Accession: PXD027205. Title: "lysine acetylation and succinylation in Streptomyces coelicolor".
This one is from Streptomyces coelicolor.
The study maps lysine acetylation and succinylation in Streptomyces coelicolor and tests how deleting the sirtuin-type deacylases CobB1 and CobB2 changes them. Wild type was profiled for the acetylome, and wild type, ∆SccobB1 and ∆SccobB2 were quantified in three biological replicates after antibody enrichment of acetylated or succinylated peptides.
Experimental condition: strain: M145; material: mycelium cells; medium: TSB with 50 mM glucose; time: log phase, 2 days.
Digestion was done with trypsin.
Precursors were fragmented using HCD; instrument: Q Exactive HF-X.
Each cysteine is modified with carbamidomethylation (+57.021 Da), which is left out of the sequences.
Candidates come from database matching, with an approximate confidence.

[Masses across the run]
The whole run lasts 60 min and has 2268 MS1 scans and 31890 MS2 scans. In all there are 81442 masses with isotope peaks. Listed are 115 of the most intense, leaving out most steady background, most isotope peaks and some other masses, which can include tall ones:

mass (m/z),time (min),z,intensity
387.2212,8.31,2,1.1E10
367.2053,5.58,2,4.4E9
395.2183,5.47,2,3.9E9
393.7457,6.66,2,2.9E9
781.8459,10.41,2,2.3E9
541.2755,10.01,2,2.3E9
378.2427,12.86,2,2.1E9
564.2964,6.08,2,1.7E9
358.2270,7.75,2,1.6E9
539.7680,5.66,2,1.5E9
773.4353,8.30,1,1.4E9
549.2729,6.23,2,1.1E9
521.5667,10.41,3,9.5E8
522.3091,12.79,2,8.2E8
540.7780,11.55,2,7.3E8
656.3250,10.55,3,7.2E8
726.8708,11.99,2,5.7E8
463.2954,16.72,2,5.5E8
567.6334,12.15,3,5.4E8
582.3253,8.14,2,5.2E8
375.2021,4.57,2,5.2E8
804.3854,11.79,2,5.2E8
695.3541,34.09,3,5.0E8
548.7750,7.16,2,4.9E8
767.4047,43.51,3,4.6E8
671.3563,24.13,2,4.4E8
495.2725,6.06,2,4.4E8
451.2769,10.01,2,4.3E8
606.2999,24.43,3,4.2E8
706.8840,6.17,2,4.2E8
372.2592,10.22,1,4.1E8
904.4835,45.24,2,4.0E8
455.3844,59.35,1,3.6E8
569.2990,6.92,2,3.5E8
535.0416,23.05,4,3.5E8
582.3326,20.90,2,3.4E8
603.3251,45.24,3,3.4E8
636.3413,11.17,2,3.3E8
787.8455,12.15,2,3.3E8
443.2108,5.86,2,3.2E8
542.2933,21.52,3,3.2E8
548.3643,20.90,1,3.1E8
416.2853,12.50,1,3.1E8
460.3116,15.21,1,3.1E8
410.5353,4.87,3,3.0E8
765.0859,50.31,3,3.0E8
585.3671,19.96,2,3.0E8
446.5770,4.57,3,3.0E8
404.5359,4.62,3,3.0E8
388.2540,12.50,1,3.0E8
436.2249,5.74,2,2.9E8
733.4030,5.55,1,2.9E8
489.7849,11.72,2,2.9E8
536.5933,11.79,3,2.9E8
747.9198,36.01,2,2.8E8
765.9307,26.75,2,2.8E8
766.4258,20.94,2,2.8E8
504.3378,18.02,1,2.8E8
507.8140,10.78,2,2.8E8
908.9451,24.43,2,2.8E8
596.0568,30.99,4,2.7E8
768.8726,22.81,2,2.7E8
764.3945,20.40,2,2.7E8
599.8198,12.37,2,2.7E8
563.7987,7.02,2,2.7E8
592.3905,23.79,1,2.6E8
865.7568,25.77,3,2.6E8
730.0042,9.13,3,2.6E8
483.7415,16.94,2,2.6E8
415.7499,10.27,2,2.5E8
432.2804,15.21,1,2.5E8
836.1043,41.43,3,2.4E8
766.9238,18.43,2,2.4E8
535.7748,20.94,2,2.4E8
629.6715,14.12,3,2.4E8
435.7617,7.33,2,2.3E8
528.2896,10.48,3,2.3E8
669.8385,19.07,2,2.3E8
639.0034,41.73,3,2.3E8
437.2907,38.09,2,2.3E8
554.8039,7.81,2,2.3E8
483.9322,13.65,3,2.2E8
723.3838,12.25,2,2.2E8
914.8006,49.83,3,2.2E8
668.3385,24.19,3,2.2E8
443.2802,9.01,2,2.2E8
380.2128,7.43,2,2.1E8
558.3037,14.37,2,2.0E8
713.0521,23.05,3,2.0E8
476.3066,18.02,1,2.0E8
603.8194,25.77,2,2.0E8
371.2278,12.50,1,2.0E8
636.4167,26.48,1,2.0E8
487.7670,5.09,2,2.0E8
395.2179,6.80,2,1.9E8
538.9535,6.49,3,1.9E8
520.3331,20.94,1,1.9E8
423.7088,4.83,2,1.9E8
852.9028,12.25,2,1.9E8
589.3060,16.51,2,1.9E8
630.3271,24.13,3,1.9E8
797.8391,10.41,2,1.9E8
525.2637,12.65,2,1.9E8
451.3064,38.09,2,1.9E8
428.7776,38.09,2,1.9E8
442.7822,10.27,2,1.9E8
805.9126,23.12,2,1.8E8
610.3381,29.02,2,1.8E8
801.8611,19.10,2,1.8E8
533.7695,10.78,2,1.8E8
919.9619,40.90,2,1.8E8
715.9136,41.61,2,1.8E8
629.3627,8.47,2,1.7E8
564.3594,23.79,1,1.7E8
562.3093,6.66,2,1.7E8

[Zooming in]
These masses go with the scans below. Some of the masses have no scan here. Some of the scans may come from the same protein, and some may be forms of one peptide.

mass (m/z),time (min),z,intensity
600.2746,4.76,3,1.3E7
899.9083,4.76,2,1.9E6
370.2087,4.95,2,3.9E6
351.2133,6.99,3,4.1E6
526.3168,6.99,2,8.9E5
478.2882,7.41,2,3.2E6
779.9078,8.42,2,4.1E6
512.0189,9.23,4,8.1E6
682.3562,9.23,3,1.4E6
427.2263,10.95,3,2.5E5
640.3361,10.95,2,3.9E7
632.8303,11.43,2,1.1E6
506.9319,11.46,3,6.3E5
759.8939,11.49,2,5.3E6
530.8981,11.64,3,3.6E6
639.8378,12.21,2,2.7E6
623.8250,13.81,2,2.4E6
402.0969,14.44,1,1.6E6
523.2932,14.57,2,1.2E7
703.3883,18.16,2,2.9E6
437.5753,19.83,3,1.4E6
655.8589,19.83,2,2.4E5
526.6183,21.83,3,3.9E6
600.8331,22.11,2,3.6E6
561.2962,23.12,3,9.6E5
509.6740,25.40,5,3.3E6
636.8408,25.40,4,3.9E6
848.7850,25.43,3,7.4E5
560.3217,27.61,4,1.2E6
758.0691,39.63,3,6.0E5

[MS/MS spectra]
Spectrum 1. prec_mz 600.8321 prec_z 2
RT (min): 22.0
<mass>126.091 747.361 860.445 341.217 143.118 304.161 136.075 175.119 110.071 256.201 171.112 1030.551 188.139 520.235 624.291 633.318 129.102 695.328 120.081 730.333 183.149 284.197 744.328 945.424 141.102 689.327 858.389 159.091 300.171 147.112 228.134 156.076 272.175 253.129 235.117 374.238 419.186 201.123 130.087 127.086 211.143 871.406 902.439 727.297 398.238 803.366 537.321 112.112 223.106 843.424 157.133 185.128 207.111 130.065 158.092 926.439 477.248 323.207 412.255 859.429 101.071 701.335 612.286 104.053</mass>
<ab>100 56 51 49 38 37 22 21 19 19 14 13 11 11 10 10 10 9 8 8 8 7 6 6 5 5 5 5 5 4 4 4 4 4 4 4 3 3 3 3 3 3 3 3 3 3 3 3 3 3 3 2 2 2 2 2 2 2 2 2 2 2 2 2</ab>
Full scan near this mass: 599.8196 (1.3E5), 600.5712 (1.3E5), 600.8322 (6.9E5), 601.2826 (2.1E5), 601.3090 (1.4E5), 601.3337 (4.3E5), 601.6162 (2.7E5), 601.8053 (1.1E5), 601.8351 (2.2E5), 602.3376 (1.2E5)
Interpretation: GLK(ac)INLTDER (99%)
From: DNA gyrase subunit B (gyrB, P35886)
Annotation: 175.119 [y1 +R], 304.161 [y2 +E], 419.186 [y3 +D], 520.235 [y4 +T], 633.318 [y5 +L], 747.361 [y6 +N], 860.445 [y7 +I], 1030.551 [y8 +K(ac)], 171.112 [b2 +GL], 341.217 [b3 +K(ac)], 158.092 [y1-17], 730.333 [y6-17], 843.424 [y7-17], 323.207 [b3-18], 143.118 [a2], 228.134 [IN internal], 256.201 [LK(ac)-28 internal], 284.197 [LK(ac) internal], 398.238 [K(ac)IN internal], 126.091 [imm. K(ac)-17]

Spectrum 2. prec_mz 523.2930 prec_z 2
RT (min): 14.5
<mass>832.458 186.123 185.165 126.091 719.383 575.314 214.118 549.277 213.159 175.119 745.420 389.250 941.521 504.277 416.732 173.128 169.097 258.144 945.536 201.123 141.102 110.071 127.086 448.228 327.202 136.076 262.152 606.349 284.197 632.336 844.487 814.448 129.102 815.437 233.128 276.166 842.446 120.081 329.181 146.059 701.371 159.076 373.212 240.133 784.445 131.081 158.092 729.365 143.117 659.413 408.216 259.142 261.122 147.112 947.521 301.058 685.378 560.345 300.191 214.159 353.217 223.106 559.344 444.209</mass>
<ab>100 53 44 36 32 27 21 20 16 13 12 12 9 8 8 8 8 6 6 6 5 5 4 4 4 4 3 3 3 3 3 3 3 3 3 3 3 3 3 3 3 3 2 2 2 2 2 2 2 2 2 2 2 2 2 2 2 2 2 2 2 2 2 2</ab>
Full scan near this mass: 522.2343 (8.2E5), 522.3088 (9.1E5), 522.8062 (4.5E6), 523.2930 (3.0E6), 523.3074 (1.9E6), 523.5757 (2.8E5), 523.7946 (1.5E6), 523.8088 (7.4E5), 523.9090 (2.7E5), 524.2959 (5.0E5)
Interpretation: NVIK(ac)TWSR (99%)
From: Small ribosomal subunit protein uS19 (rpsS, Q9L0D6)
Annotation: 175.119 [y1 +R], 262.152 [y2 +S], 448.228 [y3 +W], 549.277 [y4 +T], 719.383 [y5 +K(ac)], 832.458 [y6 +I], 416.732 [y6(2+)], 214.118 [b2 +NV], 327.202 [b3 +I], 158.092 [y1-17], 701.371 [y5-18], 814.448 [y6-18], 815.437 [y6-17], 186.123 [a2], 185.165 [VI-28 internal], 213.159 [VI internal], 284.197 [IK(ac) internal], 126.091 [imm. K(ac)-17], 143.117 [imm. K(ac)]

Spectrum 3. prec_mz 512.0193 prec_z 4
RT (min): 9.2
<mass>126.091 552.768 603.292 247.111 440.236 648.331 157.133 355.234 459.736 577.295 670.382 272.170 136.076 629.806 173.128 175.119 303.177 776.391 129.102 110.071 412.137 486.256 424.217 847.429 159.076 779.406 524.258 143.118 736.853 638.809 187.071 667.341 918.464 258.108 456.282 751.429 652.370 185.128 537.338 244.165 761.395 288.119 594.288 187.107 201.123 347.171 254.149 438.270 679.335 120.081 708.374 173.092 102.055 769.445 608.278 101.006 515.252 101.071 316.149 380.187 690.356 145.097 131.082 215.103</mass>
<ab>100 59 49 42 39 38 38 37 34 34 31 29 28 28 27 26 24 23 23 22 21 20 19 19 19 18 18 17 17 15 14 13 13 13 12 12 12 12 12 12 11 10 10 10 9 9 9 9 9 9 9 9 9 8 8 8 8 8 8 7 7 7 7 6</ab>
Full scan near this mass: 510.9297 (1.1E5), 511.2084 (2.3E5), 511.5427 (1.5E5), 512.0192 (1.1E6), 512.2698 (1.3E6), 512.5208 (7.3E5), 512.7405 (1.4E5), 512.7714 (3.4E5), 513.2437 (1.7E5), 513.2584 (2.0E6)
Interpretation: ALK(ac)TVDVATGEAAQAHHQR (98%)
From: Chorismate synthase (aroC, Q9KXQ4)
Annotation: 175.119 [y1 +R], 303.177 [y2 +Q], 440.236 [y3 +H], 577.295 [y4 +H], 648.331 [y5 +A], 776.391 [y6 +Q], 847.429 [y7 +A], 424.217 [y7(2+)], 918.464 [y8 +A], 459.736 [y8(2+)], 524.258 [y9(2+) +E], 552.768 [y10(2+) +G], 603.292 [y11(2+) +T], 638.809 [y12(2+) +A], 185.128 [b2 +AL], 355.234 [b3 +K(ac)], 456.282 [b4 +T], 670.382 [b6 +VD], 769.445 [b7 +V], 380.187 [y6-17(2+)], 515.252 [y9-18(2+)], 594.288 [y11-18(2+)], 629.806 [y12-18(2+)], 679.335 [y13-18(2+)], 736.853 [y14-18(2+)], 438.270 [b4-18], 537.338 [b5-18], 652.370 [b6-18], 751.429 [b7-18], 690.356 [b14-18(2+)], 157.133 [a2], 131.082 [TG-28 internal], 145.097 [AT-28 internal], 159.076 [TG internal], 173.092 [AT internal], 173.128 [TV-28 internal], 187.071 [GE internal], 187.107 [VD-28 internal], 201.123 [TV internal], 215.103 [VD internal], 258.108 [GEA internal], 288.119 [TGE internal], 316.149 [TVD internal], 486.256 [K(ac)TVD internal], 101.071 [imm. Q], 102.055 [imm. E], 110.071 [imm. H], 126.091 [imm. K(ac)-17], 143.118 [imm. K(ac)]

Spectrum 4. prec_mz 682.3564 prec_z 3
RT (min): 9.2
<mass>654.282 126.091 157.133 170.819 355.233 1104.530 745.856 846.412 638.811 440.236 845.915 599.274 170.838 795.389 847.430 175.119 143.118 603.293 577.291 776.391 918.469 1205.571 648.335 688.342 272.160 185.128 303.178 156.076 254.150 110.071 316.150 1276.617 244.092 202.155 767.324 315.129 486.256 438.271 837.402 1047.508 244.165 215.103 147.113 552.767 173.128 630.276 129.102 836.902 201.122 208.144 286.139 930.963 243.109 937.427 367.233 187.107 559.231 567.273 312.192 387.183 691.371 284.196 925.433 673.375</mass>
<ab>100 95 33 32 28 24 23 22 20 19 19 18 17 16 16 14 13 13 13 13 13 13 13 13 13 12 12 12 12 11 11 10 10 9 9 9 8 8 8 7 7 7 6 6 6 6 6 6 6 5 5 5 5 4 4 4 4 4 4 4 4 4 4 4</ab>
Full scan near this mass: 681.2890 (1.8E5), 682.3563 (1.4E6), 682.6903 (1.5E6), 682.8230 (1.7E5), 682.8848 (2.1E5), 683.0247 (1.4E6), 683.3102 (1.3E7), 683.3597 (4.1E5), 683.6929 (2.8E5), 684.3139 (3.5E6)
The same neutral mass as scan 3, in a different charge state and at about the same time. The peaks in common include that scan's y4, y5, y6, y7, y8, y10(2+), y11(2+) and y12(2+).
Interpretation: ALK(ac)TVDVATGEAAQAHHQR (99%)
From: Chorismate synthase (aroC, Q9KXQ4)
Annotation: 175.119 [y1 +R], 303.178 [y2 +Q], 440.236 [y3 +H], 577.291 [y4 +H], 648.335 [y5 +A], 776.391 [y6 +Q], 847.430 [y7 +A], 918.469 [y8 +A], 1047.508 [y9 +E], 1104.530 [y10 +G], 552.767 [y10(2+)], 1205.571 [y11 +T], 603.293 [y11(2+)], 1276.617 [y12 +A], 638.811 [y12(2+)], 688.342 [y13(2+) +V], 745.856 [y14(2+) +D], 795.389 [y15(2+) +V], 845.915 [y16(2+) +T], 930.963 [y17(2+) +K(ac)], 185.128 [b2 +AL], 355.233 [b3 +K(ac)], 836.902 [y16-18(2+)], 837.402 [y16-17(2+)], 438.271 [b4-18], 157.133 [a2], 173.128 [TV-28 internal], 187.107 [VD-28 internal], 201.122 [TV internal], 215.103 [VD internal], 244.165 [K(ac)T-28 internal], 254.150 [K(ac)T-18 internal], 272.160 [K(ac)T internal], 284.196 [LK(ac) internal], 286.139 [DVA internal], 316.150 [TVD internal], 486.256 [K(ac)TVD internal], 110.071 [imm. H], 126.091 [imm. K(ac)-17], 143.118 [imm. K(ac)], 846.412 [y16(2+) isotope]

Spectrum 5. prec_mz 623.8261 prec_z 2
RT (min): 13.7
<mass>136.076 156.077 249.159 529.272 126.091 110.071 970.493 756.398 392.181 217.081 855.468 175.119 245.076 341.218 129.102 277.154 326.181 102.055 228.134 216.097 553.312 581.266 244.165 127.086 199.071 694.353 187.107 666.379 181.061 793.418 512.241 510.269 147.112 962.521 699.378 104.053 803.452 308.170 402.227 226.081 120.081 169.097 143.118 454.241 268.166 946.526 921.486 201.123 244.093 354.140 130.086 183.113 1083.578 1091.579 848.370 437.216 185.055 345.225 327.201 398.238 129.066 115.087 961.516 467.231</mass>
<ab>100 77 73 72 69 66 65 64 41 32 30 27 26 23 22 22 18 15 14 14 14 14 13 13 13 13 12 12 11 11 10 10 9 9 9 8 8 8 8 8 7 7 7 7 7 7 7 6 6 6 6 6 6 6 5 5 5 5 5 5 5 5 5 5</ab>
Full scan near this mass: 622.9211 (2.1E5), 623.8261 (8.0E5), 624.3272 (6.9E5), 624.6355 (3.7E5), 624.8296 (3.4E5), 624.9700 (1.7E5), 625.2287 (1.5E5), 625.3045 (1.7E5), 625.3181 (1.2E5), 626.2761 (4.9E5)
Interpretation: YLDVGK(ac)PGAER (99%)
From: Exopolysaccharide phosphotransferase SCO2594 (SCO2594, Q9L1I2)
Annotation: 175.119 [y1 +R], 529.272 [y5], 699.378 [y6 +K(ac)], 756.398 [y7 +G], 855.468 [y8 +V], 970.493 [y9 +D], 1083.578 [y10 +L], 277.154 [b2 +YL], 392.181 [b3 +D], 512.241 [y5-17], 249.159 [a2], 129.066 [GA internal], 228.134 [GK(ac) internal], 268.166 [K(ac)P internal], 327.201 [VGK(ac) internal], 102.055 [imm. E], 126.091 [imm. K(ac)-17], 136.076 [imm. Y], 143.118 [imm. K(ac)]

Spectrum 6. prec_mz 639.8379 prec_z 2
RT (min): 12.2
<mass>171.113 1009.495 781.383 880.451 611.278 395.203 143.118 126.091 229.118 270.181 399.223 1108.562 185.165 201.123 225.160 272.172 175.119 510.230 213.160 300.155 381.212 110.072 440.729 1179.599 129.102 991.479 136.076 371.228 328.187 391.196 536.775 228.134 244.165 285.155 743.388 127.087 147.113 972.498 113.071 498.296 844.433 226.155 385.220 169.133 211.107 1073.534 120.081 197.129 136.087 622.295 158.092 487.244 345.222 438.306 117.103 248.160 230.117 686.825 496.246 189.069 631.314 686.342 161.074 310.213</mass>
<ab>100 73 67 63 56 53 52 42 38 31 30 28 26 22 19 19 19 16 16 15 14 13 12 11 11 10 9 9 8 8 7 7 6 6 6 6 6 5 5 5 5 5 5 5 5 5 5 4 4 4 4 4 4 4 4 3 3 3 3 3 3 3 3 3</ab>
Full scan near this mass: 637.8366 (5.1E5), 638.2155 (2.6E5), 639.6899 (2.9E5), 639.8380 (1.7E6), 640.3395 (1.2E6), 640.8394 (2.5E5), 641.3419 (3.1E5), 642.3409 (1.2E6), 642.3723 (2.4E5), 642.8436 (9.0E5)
Interpretation: VAVEVK(ac)TDGYR (99%)
From: DNA gyrase subunit B (gyrB, P35886)
Annotation: 175.119 [y1 +R], 395.203 [y3 +GY], 510.230 [y4 +D], 611.278 [y5 +T], 781.383 [y6 +K(ac)], 391.196 [y6(2+)], 880.451 [y7 +V], 440.729 [y7(2+)], 1009.495 [y8 +E], 1108.562 [y9 +V], 1179.599 [y10 +A], 171.113 [b2 +VA], 270.181 [b3 +V], 399.223 [b4 +E], 498.296 [b5 +V], 158.092 [y1-17], 991.479 [y8-18], 496.246 [y8-18(2+)], 381.212 [b4-18], 143.118 [a2], 371.228 [a4], 201.123 [VE-28 internal], 211.107 [VE-18 internal], 229.118 [VE internal], 300.155 [AVE internal], 328.187 [VEV internal], 126.091 [imm. K(ac)-17], 136.076 [imm. Y]

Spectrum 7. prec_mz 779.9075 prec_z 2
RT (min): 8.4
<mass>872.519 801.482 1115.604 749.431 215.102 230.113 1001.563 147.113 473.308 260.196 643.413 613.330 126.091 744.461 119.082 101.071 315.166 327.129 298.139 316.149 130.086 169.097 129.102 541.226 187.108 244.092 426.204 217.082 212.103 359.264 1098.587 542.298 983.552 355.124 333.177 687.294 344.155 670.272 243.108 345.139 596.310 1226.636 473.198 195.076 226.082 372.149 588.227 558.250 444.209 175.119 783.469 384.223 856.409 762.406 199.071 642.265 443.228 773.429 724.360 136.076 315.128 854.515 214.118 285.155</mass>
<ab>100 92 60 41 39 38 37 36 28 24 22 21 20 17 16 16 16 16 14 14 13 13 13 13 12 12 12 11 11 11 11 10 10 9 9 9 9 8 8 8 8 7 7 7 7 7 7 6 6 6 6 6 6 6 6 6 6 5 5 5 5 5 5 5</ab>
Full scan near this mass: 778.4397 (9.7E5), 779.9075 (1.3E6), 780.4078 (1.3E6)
Interpretation: VDTQNEAGTK(ac)NVIK (99%)
From: Small ribosomal subunit protein uS19 (rpsS, Q9L0D6)
Annotation: 147.113 [y1 +K], 260.196 [y2 +I], 359.264 [y3 +V], 473.308 [y4 +N], 643.413 [y5 +K(ac)], 744.461 [y6 +T], 801.482 [y7 +G], 872.519 [y8 +A], 1001.563 [y9 +E], 1115.604 [y10 +N], 215.102 [b2 +VD], 316.149 [b3 +T], 444.209 [b4 +Q], 558.250 [b5 +N], 687.294 [b6 +E], 129.102 [y1-18], 130.086 [y1-17], 783.469 [y7-18], 854.515 [y8-18], 983.552 [y9-18], 1098.587 [y10-17], 1226.636 [y11-17], 613.330 [y11-18(2+)], 298.139 [b3-18], 541.226 [b5-17], 670.272 [b6-17], 187.108 [a2], 199.071 [DT-18 internal], 212.103 [TQ-18 internal], 214.118 [NV internal], 217.082 [DT internal], 226.082 [NE-18 internal], 230.113 [TQ internal], 243.108 [QN internal], 244.092 [NE internal], 285.155 [K(ac)N internal], 315.128 [NEA internal], 327.129 [DTQ-18 internal], 344.155 [TQN internal], 345.139 [DTQ internal], 372.149 [QNE internal], 384.223 [K(ac)NV internal], 473.198 [TQNE internal], 101.071 [imm. Q], 126.091 [imm. K(ac)-17]

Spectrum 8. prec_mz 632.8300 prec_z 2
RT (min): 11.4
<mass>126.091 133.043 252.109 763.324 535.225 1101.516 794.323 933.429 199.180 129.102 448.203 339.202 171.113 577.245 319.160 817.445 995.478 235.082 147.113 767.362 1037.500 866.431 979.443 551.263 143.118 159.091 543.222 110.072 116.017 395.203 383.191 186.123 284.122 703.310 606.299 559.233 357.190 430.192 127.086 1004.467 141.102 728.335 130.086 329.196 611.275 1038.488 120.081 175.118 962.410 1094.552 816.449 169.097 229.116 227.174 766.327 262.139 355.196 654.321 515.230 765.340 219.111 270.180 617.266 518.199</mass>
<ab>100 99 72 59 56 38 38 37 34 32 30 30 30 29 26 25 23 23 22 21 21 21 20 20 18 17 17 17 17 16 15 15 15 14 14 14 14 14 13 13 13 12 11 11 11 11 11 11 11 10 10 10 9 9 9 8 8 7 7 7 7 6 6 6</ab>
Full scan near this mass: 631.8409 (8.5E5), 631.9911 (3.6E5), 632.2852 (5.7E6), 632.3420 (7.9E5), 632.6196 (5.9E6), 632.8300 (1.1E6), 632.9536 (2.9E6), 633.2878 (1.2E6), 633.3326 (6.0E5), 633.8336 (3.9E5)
Interpretation: VAVEVK(fo)TDGYR (40%)
From: DNA gyrase subunit B (gyrB, P35886), if the peptide is right
Annotation: 175.118 [y1 +R], 395.203 [y3 +GY], 611.275 [y5 +TD], 767.362 [y6 +K(fo)], 866.431 [y7 +V], 995.478 [y8 +E], 1094.552 [y9 +V], 171.113 [b2 +VA], 270.180 [b3 +V], 143.118 [a2]

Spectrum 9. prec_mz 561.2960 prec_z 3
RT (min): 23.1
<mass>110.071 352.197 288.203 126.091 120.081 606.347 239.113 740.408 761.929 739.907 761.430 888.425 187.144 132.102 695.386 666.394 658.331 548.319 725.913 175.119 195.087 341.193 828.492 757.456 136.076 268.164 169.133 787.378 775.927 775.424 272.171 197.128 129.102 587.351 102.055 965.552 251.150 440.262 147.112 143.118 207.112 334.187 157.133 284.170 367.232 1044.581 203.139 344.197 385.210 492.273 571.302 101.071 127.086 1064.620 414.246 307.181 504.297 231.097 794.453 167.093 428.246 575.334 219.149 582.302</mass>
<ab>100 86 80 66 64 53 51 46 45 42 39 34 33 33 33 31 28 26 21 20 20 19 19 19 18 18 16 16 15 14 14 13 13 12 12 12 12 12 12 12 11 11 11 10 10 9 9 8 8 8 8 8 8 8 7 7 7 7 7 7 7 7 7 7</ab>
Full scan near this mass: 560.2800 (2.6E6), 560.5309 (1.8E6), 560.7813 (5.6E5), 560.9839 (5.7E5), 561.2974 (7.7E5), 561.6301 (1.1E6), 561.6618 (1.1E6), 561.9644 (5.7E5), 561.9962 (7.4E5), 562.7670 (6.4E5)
Interpretation: THIPVFVTESMVGHK (99%)
From: Small ribosomal subunit protein uS19 (rpsS, Q9L0D6)
Annotation: 147.112 [y1 +K], 284.170 [y2 +H], 341.193 [y3 +G], 440.262 [y4 +V], 571.302 [y5 +M], 658.331 [y6 +S], 787.378 [y7 +E], 888.425 [y8 +T], 239.113 [b2 +TH], 352.197 [b3 +I], 548.319 [b5 +PV], 695.386 [b6 +F], 794.453 [b7 +V], 129.102 [y1-18], 334.187 [b3-18], 344.197 [PVF internal], 102.055 [imm. E], 110.071 [imm. H], 120.081 [imm. F]

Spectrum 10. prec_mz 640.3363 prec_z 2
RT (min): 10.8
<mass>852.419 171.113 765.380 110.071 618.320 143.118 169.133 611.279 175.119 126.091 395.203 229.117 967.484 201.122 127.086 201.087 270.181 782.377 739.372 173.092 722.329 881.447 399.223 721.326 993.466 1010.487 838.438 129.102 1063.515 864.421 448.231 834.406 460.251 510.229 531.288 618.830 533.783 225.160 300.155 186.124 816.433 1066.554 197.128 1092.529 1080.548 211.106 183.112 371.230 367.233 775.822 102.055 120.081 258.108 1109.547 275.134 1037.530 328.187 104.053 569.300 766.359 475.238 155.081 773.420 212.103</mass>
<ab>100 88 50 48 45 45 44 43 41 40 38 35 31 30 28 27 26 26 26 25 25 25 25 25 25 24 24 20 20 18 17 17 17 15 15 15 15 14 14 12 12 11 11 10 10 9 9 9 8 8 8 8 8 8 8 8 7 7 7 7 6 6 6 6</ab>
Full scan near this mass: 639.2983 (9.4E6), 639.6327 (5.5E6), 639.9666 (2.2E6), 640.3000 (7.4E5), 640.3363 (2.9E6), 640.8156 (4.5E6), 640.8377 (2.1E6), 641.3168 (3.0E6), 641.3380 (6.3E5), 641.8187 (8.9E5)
Relative to scan 6, the neutral mass is about 1.00 Da heavier. Shared peaks include scan 6's b2, b3, b4, y1, y3, y4 and y5. Shifted by that mass: scan 6's y6 to 782.377, y7 to 881.447, y8 to 1010.487, y9 to 1109.547.
Interpretation: VAVEVK(carb)TDGYR (90%)
From: DNA gyrase subunit B (gyrB, P35886)
Annotation: 175.119 [y1 +R], 395.203 [y3 +GY], 510.229 [y4 +D], 611.279 [y5 +T], 782.377 [y6 +K(carb)], 881.447 [y7 +V], 1010.487 [y8 +E], 1109.547 [y9 +V], 171.113 [b2 +VA], 270.181 [b3 +V], 399.223 [b4 +E], 864.421 [y7-17], 993.466 [y8-17], 1092.529 [y9-17], 143.118 [a2], 371.230 [a4], 300.155 [AVE internal], 328.187 [VEV internal], 102.055 [imm. E]

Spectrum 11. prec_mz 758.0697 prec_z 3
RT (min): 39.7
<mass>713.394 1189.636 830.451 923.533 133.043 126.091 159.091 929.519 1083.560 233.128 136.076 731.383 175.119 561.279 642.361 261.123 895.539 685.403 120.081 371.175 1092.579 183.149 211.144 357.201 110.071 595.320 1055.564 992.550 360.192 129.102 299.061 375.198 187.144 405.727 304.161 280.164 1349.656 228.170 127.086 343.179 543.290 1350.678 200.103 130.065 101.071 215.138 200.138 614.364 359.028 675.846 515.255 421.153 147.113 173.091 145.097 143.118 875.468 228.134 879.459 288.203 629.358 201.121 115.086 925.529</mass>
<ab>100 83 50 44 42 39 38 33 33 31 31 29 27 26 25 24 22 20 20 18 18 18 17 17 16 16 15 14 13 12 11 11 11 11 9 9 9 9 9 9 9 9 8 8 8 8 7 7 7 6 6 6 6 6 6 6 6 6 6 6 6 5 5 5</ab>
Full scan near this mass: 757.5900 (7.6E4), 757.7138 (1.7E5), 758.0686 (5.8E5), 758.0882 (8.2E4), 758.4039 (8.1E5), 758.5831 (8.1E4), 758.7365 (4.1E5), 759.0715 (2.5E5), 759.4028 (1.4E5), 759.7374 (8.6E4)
Interpretation: REGVTVAPLCPYVVK(ac)WAER (99%)
From: N-acetyltransferase domain-containing protein (SCO0977, Q93J66)
Annotation: 175.119 [y1 +R], 304.161 [y2 +E], 375.198 [y3 +A], 561.279 [y4 +W], 731.383 [y5 +K(ac)], 830.451 [y6 +V], 929.519 [y7 +V], 1092.579 [y8 +Y], 1189.636 [y9 +P], 595.320 [y9(2+)], 1349.656 [y10 +C], 543.290 [b5], 642.361 [b6 +V], 713.394 [b7 +A], 357.201 [b7(2+)], 405.727 [b8(2+) +P], 923.533 [b9 +L], 1083.560 [b10 +C], 614.364 [a6], 685.403 [a7], 895.539 [a9], 1055.564 [a10], 183.149 [PL-28 internal], 201.121 [VT internal], 211.144 [PL internal], 233.128 [PY-28 internal], 261.123 [PY internal], 360.192 [PYV internal], 371.175 [PLC internal], 421.153 [CPY internal], 126.091 [imm. K(ac)-17], 133.043 [imm. C(cam)], 136.076 [imm. Y], 143.118 [imm. K(ac)], 159.091 [imm. W]

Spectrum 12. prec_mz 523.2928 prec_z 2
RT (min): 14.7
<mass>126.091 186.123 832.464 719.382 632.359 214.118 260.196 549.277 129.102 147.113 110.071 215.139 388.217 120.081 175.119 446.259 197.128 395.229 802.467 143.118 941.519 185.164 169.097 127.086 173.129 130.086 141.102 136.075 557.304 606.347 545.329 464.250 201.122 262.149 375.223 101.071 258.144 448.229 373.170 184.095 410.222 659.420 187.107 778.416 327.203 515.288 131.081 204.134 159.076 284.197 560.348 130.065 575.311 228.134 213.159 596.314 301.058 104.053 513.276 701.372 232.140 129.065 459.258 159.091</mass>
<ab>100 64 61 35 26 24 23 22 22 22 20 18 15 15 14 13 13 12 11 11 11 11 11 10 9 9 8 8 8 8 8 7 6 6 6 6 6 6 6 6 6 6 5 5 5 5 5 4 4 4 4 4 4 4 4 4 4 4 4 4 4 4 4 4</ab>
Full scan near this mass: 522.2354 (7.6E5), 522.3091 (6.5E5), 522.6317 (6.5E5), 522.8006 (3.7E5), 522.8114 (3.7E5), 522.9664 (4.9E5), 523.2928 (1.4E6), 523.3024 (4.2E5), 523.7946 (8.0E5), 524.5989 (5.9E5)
Same precursor as scan 2 and at about the same time. Recurring here: scan 2's b2, b3, y1, y2, y3, y4, y5 and y6.
Interpretation: NVIK(ac)TWSR (99%)
From: Small ribosomal subunit protein uS19 (rpsS, Q9L0D6)
Annotation: 175.119 [y1 +R], 262.149 [y2 +S], 448.229 [y3 +W], 549.277 [y4 +T], 719.382 [y5 +K(ac)], 832.464 [y6 +I], 214.118 [b2 +NV], 327.203 [b3 +I], 701.372 [y5-18], 186.123 [a2], 126.091 [imm. K(ac)-17], 143.118 [imm. K(ac)], 159.091 [imm. W]

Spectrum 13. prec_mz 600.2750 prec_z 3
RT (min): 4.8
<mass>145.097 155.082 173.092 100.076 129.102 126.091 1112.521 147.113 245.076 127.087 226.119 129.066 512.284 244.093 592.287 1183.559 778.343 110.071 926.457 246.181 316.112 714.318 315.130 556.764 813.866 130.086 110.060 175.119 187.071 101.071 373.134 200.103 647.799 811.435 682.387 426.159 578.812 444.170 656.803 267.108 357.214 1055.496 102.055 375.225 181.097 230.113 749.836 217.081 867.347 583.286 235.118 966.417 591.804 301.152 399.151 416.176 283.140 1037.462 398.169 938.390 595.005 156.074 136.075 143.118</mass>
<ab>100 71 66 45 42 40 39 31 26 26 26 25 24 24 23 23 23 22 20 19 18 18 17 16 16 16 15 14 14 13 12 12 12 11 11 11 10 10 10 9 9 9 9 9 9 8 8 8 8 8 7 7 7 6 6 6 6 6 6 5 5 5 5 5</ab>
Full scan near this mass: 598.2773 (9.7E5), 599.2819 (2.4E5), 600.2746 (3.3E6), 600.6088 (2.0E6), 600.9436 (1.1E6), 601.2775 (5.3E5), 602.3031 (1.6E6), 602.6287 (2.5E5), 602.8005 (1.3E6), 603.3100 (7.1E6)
Interpretation: ATAGADEAGEDEK(ac)HEVK (99%)
From: DNA gyrase subunit B (gyrB, P35886)
Annotation: 147.113 [y1 +K], 246.181 [y2 +V], 375.225 [y3 +E], 512.284 [y4 +H], 682.387 [y5 +K(ac)], 811.435 [y6 +E], 926.457 [y7 +D], 1055.496 [y8 +E], 1112.521 [y9 +G], 556.764 [y9(2+)], 1183.559 [y10 +A], 592.287 [y10(2+)], 656.803 [y11(2+) +E], 714.318 [y12(2+) +D], 749.836 [y13(2+) +A], 778.343 [y14(2+) +G], 813.866 [y15(2+) +A], 173.092 [b2 +AT], 301.152 [b4 +AG], 129.102 [y1-18], 130.086 [y1-17], 357.214 [y3-18], 647.799 [y11-18(2+)], 155.082 [b2-18], 226.119 [b3-18], 283.140 [b4-18], 145.097 [a2], 101.071 [AG-28 internal], 129.066 [AG internal], 187.071 [AD internal], 200.103 [AGA internal], 217.081 [DE-28 internal], 230.113 [TAG internal], 244.093 [GAD internal], 245.076 [DE internal], 267.108 [HE internal], 315.130 [AGAD internal], 316.112 [ADE internal], 373.134 [GADE internal], 102.055 [imm. E], 110.071 [imm. H], 126.091 [imm. K(ac)-17], 143.118 [imm. K(ac)]

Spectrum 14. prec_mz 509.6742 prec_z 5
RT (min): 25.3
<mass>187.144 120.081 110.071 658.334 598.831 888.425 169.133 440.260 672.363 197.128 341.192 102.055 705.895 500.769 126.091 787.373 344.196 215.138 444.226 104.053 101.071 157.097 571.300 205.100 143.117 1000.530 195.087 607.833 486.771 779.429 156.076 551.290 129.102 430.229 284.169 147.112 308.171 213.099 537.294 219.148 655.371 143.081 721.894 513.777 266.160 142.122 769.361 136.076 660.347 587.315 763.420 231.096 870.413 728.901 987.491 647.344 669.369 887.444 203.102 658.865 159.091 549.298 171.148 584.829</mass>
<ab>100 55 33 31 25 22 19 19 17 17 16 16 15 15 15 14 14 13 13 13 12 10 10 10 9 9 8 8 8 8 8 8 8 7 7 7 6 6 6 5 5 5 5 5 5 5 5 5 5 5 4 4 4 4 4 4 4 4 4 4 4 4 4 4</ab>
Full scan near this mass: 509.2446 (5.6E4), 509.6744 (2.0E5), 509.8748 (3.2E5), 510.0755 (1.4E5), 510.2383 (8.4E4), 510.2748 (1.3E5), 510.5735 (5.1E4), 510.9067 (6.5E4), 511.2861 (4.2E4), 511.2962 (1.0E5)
Compared with scan 9, this peptide measures about 862.47 Da heavier. Recurring here: scan 9's y1, y2, y3, y4, y5, y6, y7 and y8.
Interpretation: TIAVHNGK(ac)THIPVFVTESMVGHK (99%)
From: Small ribosomal subunit protein uS19 (rpsS, Q9L0D6)
Annotation: 147.112 [y1 +K], 284.169 [y2 +H], 341.192 [y3 +G], 440.260 [y4 +V], 571.300 [y5 +M], 658.334 [y6 +S], 787.373 [y7 +E], 888.425 [y8 +T], 987.491 [y9 +V], 444.226 [y12(3+) +PVF], 215.138 [b2 +TI], 551.290 [b10(2+)], 607.833 [b11(2+) +I], 705.895 [b13(2+) +PV], 779.429 [b14(2+) +F], 129.102 [y1-18], 266.160 [y2-18], 769.361 [y7-18], 870.413 [y8-18], 197.128 [b2-18], 598.831 [b11-18(2+)], 187.144 [a2], 157.097 [VG internal], 195.087 [GH internal], 203.102 [TE-28 internal], 231.096 [TE internal], 308.171 [AVH internal], 344.196 [PVF internal], 102.055 [imm. E], 104.053 [imm. M], 110.071 [imm. H], 120.081 [imm. F], 126.091 [imm. K(ac)-17], 143.117 [imm. K(ac)]

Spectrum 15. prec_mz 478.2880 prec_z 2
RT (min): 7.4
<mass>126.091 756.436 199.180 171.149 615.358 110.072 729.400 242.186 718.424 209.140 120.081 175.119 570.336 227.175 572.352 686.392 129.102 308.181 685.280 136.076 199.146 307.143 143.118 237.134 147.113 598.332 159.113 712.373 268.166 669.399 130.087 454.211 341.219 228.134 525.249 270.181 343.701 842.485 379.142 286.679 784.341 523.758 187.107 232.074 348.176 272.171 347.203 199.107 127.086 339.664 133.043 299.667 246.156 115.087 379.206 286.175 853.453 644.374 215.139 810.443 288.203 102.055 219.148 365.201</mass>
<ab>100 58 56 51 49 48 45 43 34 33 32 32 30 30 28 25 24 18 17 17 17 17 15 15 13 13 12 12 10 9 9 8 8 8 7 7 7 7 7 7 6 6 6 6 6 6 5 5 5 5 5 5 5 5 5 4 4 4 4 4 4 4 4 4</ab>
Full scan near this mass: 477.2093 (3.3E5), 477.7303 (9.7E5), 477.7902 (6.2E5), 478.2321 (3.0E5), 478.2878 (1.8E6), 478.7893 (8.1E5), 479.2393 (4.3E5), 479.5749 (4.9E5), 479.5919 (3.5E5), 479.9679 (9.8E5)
Interpretation: VVSVGK(ac)APR isolated at M+1 (90%)
From: Exopolysaccharide phosphotransferase SCO2594 (SCO2594, Q9L1I2)
Annotation: 175.119 [y1 +R], 272.171 [y2 +P], 570.336 [y5 +GK(ac)A], 669.399 [y6 +V], 756.436 [y7 +S], 199.146 [b2 +VV], 286.175 [b3 +S], 268.166 [b3-18], 171.149 [a2], 126.091 [imm. K(ac)-17], 143.118 [imm. K(ac)]

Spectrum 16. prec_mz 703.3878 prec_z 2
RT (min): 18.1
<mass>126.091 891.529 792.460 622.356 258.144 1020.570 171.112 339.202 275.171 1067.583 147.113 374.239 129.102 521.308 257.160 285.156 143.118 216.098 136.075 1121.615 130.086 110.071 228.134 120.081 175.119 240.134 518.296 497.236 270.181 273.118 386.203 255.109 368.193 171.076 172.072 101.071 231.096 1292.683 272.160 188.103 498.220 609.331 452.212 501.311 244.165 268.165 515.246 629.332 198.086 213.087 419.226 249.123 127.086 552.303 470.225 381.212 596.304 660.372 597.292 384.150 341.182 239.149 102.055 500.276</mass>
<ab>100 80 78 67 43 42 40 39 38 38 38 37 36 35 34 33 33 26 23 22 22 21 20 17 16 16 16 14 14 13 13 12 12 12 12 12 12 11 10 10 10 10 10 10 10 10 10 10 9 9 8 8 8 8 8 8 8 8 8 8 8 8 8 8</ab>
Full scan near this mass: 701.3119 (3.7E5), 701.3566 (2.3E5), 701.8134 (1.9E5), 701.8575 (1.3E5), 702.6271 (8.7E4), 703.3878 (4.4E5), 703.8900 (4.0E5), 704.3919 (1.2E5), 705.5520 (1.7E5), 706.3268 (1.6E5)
Interpretation: LGNTEVK(ac)TFVQK (99%)
From: DNA gyrase subunit B (gyrB, P35886)
Annotation: 147.113 [y1 +K], 275.171 [y2 +Q], 374.239 [y3 +V], 521.308 [y4 +F], 622.356 [y5 +T], 792.460 [y6 +K(ac)], 891.529 [y7 +V], 1020.570 [y8 +E], 1121.615 [y9 +T], 1292.683 [y11 +GN], 171.112 [b2 +LG], 285.156 [b3 +N], 386.203 [b4 +T], 515.246 [b5 +E], 129.102 [y1-18], 130.086 [y1-17], 258.144 [y2-17], 552.303 [y9-18(2+)], 609.331 [y10-18(2+)], 368.193 [b4-18], 497.236 [b5-18], 498.220 [b5-17], 596.304 [b6-18], 597.292 [b6-17], 143.118 [a2], 257.160 [a3], 172.072 [GN internal], 188.103 [NT-28 internal], 198.086 [NT-18 internal], 213.087 [TE-18 internal], 216.098 [NT internal], 228.134 [VQ internal], 231.096 [TE internal], 244.165 [K(ac)T-28 internal], 249.123 [TF internal], 255.109 [GNT-18 internal], 270.181 [VK(ac) internal], 272.160 [K(ac)T internal], 273.118 [GNT internal], 419.226 [K(ac)TF internal], 518.296 [VK(ac)TF internal], 101.071 [imm. Q], 102.055 [imm. E], 120.081 [imm. F], 126.091 [imm. K(ac)-17]

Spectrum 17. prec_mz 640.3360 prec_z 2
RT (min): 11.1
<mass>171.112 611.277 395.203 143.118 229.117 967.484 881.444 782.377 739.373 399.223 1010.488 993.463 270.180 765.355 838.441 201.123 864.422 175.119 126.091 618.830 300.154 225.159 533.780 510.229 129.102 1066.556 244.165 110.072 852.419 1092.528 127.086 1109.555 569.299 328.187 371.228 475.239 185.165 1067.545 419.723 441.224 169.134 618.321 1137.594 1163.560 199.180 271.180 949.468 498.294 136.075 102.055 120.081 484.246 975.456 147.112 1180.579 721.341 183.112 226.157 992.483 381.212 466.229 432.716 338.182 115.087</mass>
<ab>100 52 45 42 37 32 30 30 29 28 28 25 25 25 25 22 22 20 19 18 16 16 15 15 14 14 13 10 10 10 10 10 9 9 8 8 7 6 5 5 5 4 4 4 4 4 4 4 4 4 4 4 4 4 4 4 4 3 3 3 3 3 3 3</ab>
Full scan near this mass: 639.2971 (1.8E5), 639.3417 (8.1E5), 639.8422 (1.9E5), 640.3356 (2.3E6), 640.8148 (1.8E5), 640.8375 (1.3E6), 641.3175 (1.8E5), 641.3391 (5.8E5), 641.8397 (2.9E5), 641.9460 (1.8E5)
Same precursor as scan 10 and at about the same time. The peaks in common include that scan's y1, y3, y4, y5, y6, y7, y8 and y9.
Interpretation: VAVEVK(carb)TDGYR (90%)
From: DNA gyrase subunit B (gyrB, P35886)
Annotation: 175.119 [y1 +R], 338.182 [y2 +Y], 395.203 [y3 +G], 510.229 [y4 +D], 611.277 [y5 +T], 782.377 [y6 +K(carb)], 881.444 [y7 +V], 441.224 [y7(2+)], 1010.488 [y8 +E], 1109.555 [y9 +V], 171.112 [b2 +VA], 270.180 [b3 +V], 399.223 [b4 +E], 498.294 [b5 +V], 765.355 [y6-17], 864.422 [y7-17], 432.716 [y7-17(2+)], 992.483 [y8-18], 993.463 [y8-17], 1092.528 [y9-17], 1163.560 [y10-17], 381.212 [b4-18], 143.118 [a2], 371.228 [a4], 201.123 [VE-28 internal], 229.117 [VE internal], 300.154 [AVE internal], 328.187 [VEV internal], 102.055 [imm. E], 136.075 [imm. Y]

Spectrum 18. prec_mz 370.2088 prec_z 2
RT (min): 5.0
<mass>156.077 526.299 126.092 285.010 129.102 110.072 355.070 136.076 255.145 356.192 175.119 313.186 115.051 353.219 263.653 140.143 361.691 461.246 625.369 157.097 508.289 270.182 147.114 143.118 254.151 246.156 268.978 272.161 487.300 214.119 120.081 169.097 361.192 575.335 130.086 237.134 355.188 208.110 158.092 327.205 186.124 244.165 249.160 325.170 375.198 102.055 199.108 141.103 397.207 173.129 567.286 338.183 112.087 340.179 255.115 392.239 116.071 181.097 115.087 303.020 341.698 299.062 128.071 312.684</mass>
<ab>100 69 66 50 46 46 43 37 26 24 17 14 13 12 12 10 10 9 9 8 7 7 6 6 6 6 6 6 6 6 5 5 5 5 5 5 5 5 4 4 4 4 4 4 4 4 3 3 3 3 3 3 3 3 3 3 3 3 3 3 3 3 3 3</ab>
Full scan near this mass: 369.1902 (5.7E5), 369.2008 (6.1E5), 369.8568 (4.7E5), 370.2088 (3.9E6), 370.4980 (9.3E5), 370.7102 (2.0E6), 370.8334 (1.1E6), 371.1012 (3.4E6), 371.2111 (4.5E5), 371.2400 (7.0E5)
Interpretation: GGVK(ac)TVH (99%)
From: Diaminopimelate epimerase (dapF, O69969)
Annotation: 156.077 [y1 +H], 255.145 [y2 +V], 356.192 [y3 +T], 526.299 [y4 +K(ac)], 263.653 [y4(2+)], 625.369 [y5 +V], 313.186 [y5(2+)], 341.698 [y6(2+) +G], 115.051 [b2 +GG], 214.119 [b3 +V], 237.134 [y2-18], 338.183 [y3-18], 508.289 [y4-18], 186.124 [a3], 361.691 [precursor-17(2+)], 129.102 [GV-28 internal], 157.097 [GV internal], 244.165 [K(ac)T-28 internal], 254.151 [K(ac)T-18 internal], 270.182 [VK(ac) internal], 272.161 [K(ac)T internal], 327.205 [GVK(ac) internal], 110.072 [imm. H], 126.092 [imm. K(ac)-17], 143.118 [imm. K(ac)]

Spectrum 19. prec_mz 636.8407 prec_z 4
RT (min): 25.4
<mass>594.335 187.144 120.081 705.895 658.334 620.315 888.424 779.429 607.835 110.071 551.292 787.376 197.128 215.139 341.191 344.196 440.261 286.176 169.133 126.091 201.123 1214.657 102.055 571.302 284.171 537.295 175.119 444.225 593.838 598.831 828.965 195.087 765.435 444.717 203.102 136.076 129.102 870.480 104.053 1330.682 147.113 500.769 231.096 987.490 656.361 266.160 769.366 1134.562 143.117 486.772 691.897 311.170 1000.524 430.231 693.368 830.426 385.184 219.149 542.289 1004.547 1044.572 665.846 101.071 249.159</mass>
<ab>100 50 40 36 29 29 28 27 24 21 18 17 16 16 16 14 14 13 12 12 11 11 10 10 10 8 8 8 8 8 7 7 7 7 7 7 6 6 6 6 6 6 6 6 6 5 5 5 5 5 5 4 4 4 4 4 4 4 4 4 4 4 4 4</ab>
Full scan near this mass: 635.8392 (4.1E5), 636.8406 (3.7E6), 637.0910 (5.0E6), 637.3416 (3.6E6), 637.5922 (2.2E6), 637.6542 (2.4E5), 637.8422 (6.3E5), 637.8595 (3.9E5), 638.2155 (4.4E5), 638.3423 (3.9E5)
The same neutral mass as scan 14, at another charge and at about the same time. Shared peaks include scan 14's y2, y3, y4, y5, y6, y7, y8 and y9.
Interpretation: TIAVHNGK(ac)THIPVFVTESMVGHK (99%)
From: Small ribosomal subunit protein uS19 (rpsS, Q9L0D6)
Annotation: 147.113 [y1 +K], 284.171 [y2 +H], 341.191 [y3 +G], 440.261 [y4 +V], 571.302 [y5 +M], 658.334 [y6 +S], 787.376 [y7 +E], 888.424 [y8 +T], 444.717 [y8(2+)], 987.490 [y9 +V], 1134.562 [y10 +F], 1330.682 [y12 +PV], 665.846 [y12(2+)], 215.139 [b2 +TI], 286.176 [b3 +A], 693.368 [b7], 551.292 [b10(2+) +K(ac)TH], 1214.657 [b11 +I], 607.835 [b11(2+)], 656.361 [b12(2+) +P], 705.895 [b13(2+) +V], 779.429 [b14(2+) +F], 828.965 [b15(2+) +V], 129.102 [y1-18], 266.160 [y2-18], 769.366 [y7-18], 385.184 [y7-18(2+)], 197.128 [b2-18], 542.289 [b10-18(2+)], 598.831 [b11-18(2+)], 870.480 [b16-18(2+)], 187.144 [a2], 195.087 [GH internal], 201.123 [VT internal], 203.102 [TE-28 internal], 231.096 [TE internal], 344.196 [PVF internal], 102.055 [imm. E], 104.053 [imm. M], 110.071 [imm. H], 120.081 [imm. F], 126.091 [imm. K(ac)-17], 143.117 [imm. K(ac)]

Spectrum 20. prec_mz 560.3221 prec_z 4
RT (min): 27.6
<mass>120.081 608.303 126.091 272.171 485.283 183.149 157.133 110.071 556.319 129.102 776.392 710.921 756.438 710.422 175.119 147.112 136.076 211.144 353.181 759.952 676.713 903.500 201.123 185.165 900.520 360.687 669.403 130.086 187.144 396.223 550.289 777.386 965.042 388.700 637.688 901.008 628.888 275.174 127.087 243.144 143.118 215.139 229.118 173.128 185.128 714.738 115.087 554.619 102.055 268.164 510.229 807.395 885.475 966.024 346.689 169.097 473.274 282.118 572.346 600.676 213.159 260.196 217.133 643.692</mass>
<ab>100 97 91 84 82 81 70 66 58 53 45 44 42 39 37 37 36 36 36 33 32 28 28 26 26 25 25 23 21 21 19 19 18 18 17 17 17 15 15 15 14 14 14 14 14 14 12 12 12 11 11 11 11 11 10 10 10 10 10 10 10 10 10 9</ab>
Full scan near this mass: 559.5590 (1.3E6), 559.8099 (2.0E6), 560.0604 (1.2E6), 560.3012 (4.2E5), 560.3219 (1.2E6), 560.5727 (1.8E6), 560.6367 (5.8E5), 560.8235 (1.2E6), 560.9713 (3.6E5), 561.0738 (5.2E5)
Interpretation: PLVESGHVYLSRPPLYK(ac)IK (99%)
From: DNA gyrase subunit B (gyrB, P35886)
Annotation: 147.112 [y1 +K], 260.196 [y2 +I], 572.346 [y9(2+)], 628.888 [y10(2+) +L], 710.422 [y11(2+) +Y], 759.952 [y12(2+) +V], 600.676 [y15(3+) +SGH], 643.692 [y16(3+) +E], 676.713 [y17(3+) +V], 211.144 [b2 +PL], 360.687 [b7(2+)], 129.102 [y1-18], 130.086 [y1-17], 183.149 [a2], 282.118 [SGH internal], 102.055 [imm. E], 110.071 [imm. H], 126.091 [imm. K(ac)-17], 136.076 [imm. Y], 143.118 [imm. K(ac)], 710.921 [y11(2+) isotope]

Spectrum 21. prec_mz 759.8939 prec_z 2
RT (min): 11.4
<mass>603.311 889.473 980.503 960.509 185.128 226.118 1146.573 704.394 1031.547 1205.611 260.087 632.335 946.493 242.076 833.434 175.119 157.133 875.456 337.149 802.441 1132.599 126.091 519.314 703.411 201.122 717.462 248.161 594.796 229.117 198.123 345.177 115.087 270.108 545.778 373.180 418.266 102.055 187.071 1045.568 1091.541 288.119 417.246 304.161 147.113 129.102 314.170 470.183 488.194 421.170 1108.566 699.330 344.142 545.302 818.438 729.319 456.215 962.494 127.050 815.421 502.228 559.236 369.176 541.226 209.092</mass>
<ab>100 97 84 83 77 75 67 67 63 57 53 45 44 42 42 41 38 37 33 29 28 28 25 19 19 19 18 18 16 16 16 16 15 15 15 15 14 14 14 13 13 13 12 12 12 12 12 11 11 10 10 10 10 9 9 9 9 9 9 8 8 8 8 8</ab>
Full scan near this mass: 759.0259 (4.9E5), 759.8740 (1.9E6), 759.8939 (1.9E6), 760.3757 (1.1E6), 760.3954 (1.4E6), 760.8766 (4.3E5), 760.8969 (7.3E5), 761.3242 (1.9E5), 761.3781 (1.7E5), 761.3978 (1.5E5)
Interpretation: LAEPQFEGQTK(ac)TK (99%)
From: DNA gyrase subunit B (gyrB, P35886)
Annotation: 147.113 [y1 +K], 248.161 [y2 +T], 418.266 [y3 +K(ac)], 519.314 [y4 +T], 704.394 [y6 +GQ], 833.434 [y7 +E], 980.503 [y8 +F], 1108.566 [y9 +Q], 1205.611 [y10 +P], 603.311 [y10(2+)], 185.128 [b2 +LA], 314.170 [b3 +E], 129.102 [y1-18], 815.421 [y7-18], 962.494 [y8-18], 1091.541 [y9-17], 545.778 [y9-18(2+)], 594.796 [y10-17(2+)], 157.133 [a2], 502.228 [EPQF internal], 102.055 [imm. E], 126.091 [imm. K(ac)-17]

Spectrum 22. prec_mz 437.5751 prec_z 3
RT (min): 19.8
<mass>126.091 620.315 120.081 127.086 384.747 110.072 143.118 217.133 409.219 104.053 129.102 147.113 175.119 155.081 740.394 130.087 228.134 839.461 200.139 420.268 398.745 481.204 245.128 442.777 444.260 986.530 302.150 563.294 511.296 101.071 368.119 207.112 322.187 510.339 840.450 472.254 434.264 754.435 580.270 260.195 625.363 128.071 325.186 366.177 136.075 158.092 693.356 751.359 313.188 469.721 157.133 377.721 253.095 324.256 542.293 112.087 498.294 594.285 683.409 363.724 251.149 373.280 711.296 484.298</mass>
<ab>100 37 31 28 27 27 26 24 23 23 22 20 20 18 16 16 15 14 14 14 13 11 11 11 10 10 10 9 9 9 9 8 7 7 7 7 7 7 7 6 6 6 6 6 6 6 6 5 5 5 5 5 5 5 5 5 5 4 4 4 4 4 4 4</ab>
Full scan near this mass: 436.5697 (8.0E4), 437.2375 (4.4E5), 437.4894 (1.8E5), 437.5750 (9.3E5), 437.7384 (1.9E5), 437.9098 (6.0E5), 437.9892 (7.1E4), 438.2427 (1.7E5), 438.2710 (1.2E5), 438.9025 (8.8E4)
Interpretation: K(ac)GPFVDDHLIK (99%)
From: Small ribosomal subunit protein uS19 (rpsS, Q9L0D6)
Annotation: 147.113 [y1 +K], 260.195 [y2 +I], 373.280 [y3 +L], 510.339 [y4 +H], 625.363 [y5 +D], 313.188 [y5(2+)], 740.394 [y6 +D], 839.461 [y7 +V], 986.530 [y8 +F], 542.293 [y9(2+) +P], 228.134 [b2 +K(ac)G], 325.186 [b3 +P], 472.254 [b4 +F], 469.721 [b8(2+)], 129.102 [y1-18], 130.087 [y1-17], 143.118 [a1], 200.139 [a2], 444.260 [a4], 302.150 [GPF internal], 366.177 [DHL internal], 368.119 [DDH internal], 481.204 [DDHL internal], 110.072 [imm. H], 120.081 [imm. F], 126.091 [imm. K(ac)-17]

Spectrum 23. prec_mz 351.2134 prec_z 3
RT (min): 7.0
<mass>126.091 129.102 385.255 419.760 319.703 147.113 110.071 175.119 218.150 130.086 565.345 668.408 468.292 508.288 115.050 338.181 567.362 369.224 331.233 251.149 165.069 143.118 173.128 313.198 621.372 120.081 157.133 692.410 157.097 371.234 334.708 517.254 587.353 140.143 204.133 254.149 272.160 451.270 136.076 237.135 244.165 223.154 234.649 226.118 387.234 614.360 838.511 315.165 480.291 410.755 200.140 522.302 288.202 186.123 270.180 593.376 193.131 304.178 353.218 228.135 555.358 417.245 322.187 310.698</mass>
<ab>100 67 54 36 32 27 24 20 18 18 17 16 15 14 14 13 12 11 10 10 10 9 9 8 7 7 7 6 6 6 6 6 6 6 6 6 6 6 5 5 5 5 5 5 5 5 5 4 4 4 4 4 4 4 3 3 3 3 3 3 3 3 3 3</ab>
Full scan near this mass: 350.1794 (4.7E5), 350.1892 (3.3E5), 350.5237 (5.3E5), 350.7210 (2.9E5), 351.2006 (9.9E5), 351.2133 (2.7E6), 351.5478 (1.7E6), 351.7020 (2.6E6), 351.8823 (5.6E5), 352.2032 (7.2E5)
Against scan 18, the neutral mass is about 312.22 Da heavier. The peaks in common include scan 18's b2. Shifted by that mass, divided by the ion's charge: that scan's y1 to 468.292 (y4 here), y2 to 567.362 (y5 here), y3 to 668.408 (y6 here), y4 to 838.511 (y7 here), y4(2+) to 419.760 (y7(2+) here).
Interpretation: GGVK(ac)TVHIAK (99%)
From: Diaminopimelate epimerase (dapF, O69969)
Annotation: 147.113 [y1 +K], 218.150 [y2 +A], 331.233 [y3 +I], 468.292 [y4 +H], 234.649 [y4(2+)], 567.362 [y5 +V], 668.408 [y6 +T], 334.708 [y6(2+)], 838.511 [y7 +K(ac)], 419.760 [y7(2+)], 313.198 [y8(3+) +V], 115.050 [b2 +GG], 129.102 [y1-18], 130.086 [y1-17], 200.140 [y2-18], 451.270 [y4-17], 410.755 [y7-18(2+)], 186.123 [a3], 322.187 [HIA internal], 338.181 [TVH internal], 508.288 [K(ac)TVH internal], 110.071 [imm. H], 126.091 [imm. K(ac)-17], 143.118 [imm. K(ac)]

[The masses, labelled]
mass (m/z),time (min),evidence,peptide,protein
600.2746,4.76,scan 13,ATAGADEAGEDEK(ac)HEVK,gyrB
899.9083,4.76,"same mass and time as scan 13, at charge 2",ATAGADEAGEDEK(ac)HEVK,gyrB
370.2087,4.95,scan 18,GGVK(ac)TVH,dapF
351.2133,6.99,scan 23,GGVK(ac)TVHIAK,dapF
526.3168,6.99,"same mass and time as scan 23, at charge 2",GGVK(ac)TVHIAK,dapF
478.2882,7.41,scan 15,VVSVGK(ac)APR isolated at M+1,SCO2594
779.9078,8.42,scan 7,VDTQNEAGTK(ac)NVIK,rpsS
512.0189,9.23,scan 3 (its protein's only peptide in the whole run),ALK(ac)TVDVATGEAAQAHHQR,aroC (rests on one peptide)
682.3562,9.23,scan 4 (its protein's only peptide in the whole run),ALK(ac)TVDVATGEAAQAHHQR,aroC (rests on one peptide)
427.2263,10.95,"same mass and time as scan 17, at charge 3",VAVEVK(carb)TDGYR,gyrB
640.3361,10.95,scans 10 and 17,VAVEVK(carb)TDGYR,gyrB
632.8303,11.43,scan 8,VAVEVK(fo)TDGYR (only a guess),"gyrB, if the peptide is right"
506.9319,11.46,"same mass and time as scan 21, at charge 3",LAEPQFEGQTK(ac)TK,gyrB
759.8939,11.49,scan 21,LAEPQFEGQTK(ac)TK,gyrB
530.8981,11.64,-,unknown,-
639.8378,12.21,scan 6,VAVEVK(ac)TDGYR,gyrB
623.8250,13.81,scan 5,YLDVGK(ac)PGAER,SCO2594
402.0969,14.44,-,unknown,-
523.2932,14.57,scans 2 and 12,NVIK(ac)TWSR,rpsS
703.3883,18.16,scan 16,LGNTEVK(ac)TFVQK,gyrB
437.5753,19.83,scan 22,K(ac)GPFVDDHLIK,rpsS
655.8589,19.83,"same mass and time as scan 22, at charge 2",K(ac)GPFVDDHLIK,rpsS
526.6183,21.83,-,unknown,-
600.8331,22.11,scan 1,GLK(ac)INLTDER,gyrB
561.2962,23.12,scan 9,THIPVFVTESMVGHK,rpsS
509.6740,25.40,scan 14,TIAVHNGK(ac)THIPVFVTESMVGHK,rpsS
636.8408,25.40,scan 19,TIAVHNGK(ac)THIPVFVTESMVGHK,rpsS
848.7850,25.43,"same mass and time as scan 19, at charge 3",TIAVHNGK(ac)THIPVFVTESMVGHK,rpsS
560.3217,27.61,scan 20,PLVESGHVYLSRPPLYK(ac)IK,gyrB
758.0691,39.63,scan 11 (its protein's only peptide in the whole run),REGVTVAPLCPYVVK(ac)WAER,N-acetyltransferase domain-containing protein (Q93J66) (rests on one peptide)

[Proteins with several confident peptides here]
- Scans 1, 6, 10, 13, 16, 17, 20 and 21: 6 peptides of DNA gyrase subunit B (gyrB, P35886). These scans cover residues 157-167, 226-235, 240-256, 374-398 and 566-584 of its 686 residues. Scan 8 may belong here too.
- Scans 2, 7, 9, 12, 14, 19 and 22: 5 peptides of Small ribosomal subunit protein uS19 (rpsS, Q9L0D6). These scans cover residues 7-17, 19-36 and 48-70 of its 93 residues.
- Scans 5 and 15: 2 peptides of Exopolysaccharide phosphotransferase SCO2594 (SCO2594, Q9L1I2). These scans cover residues 71-79 and 539-549 of its 602 residues.
- Scans 18 and 23: 2 peptides of Diaminopimelate epimerase (dapF, O69969). These scans cover residues 113-122 of its 289 residues.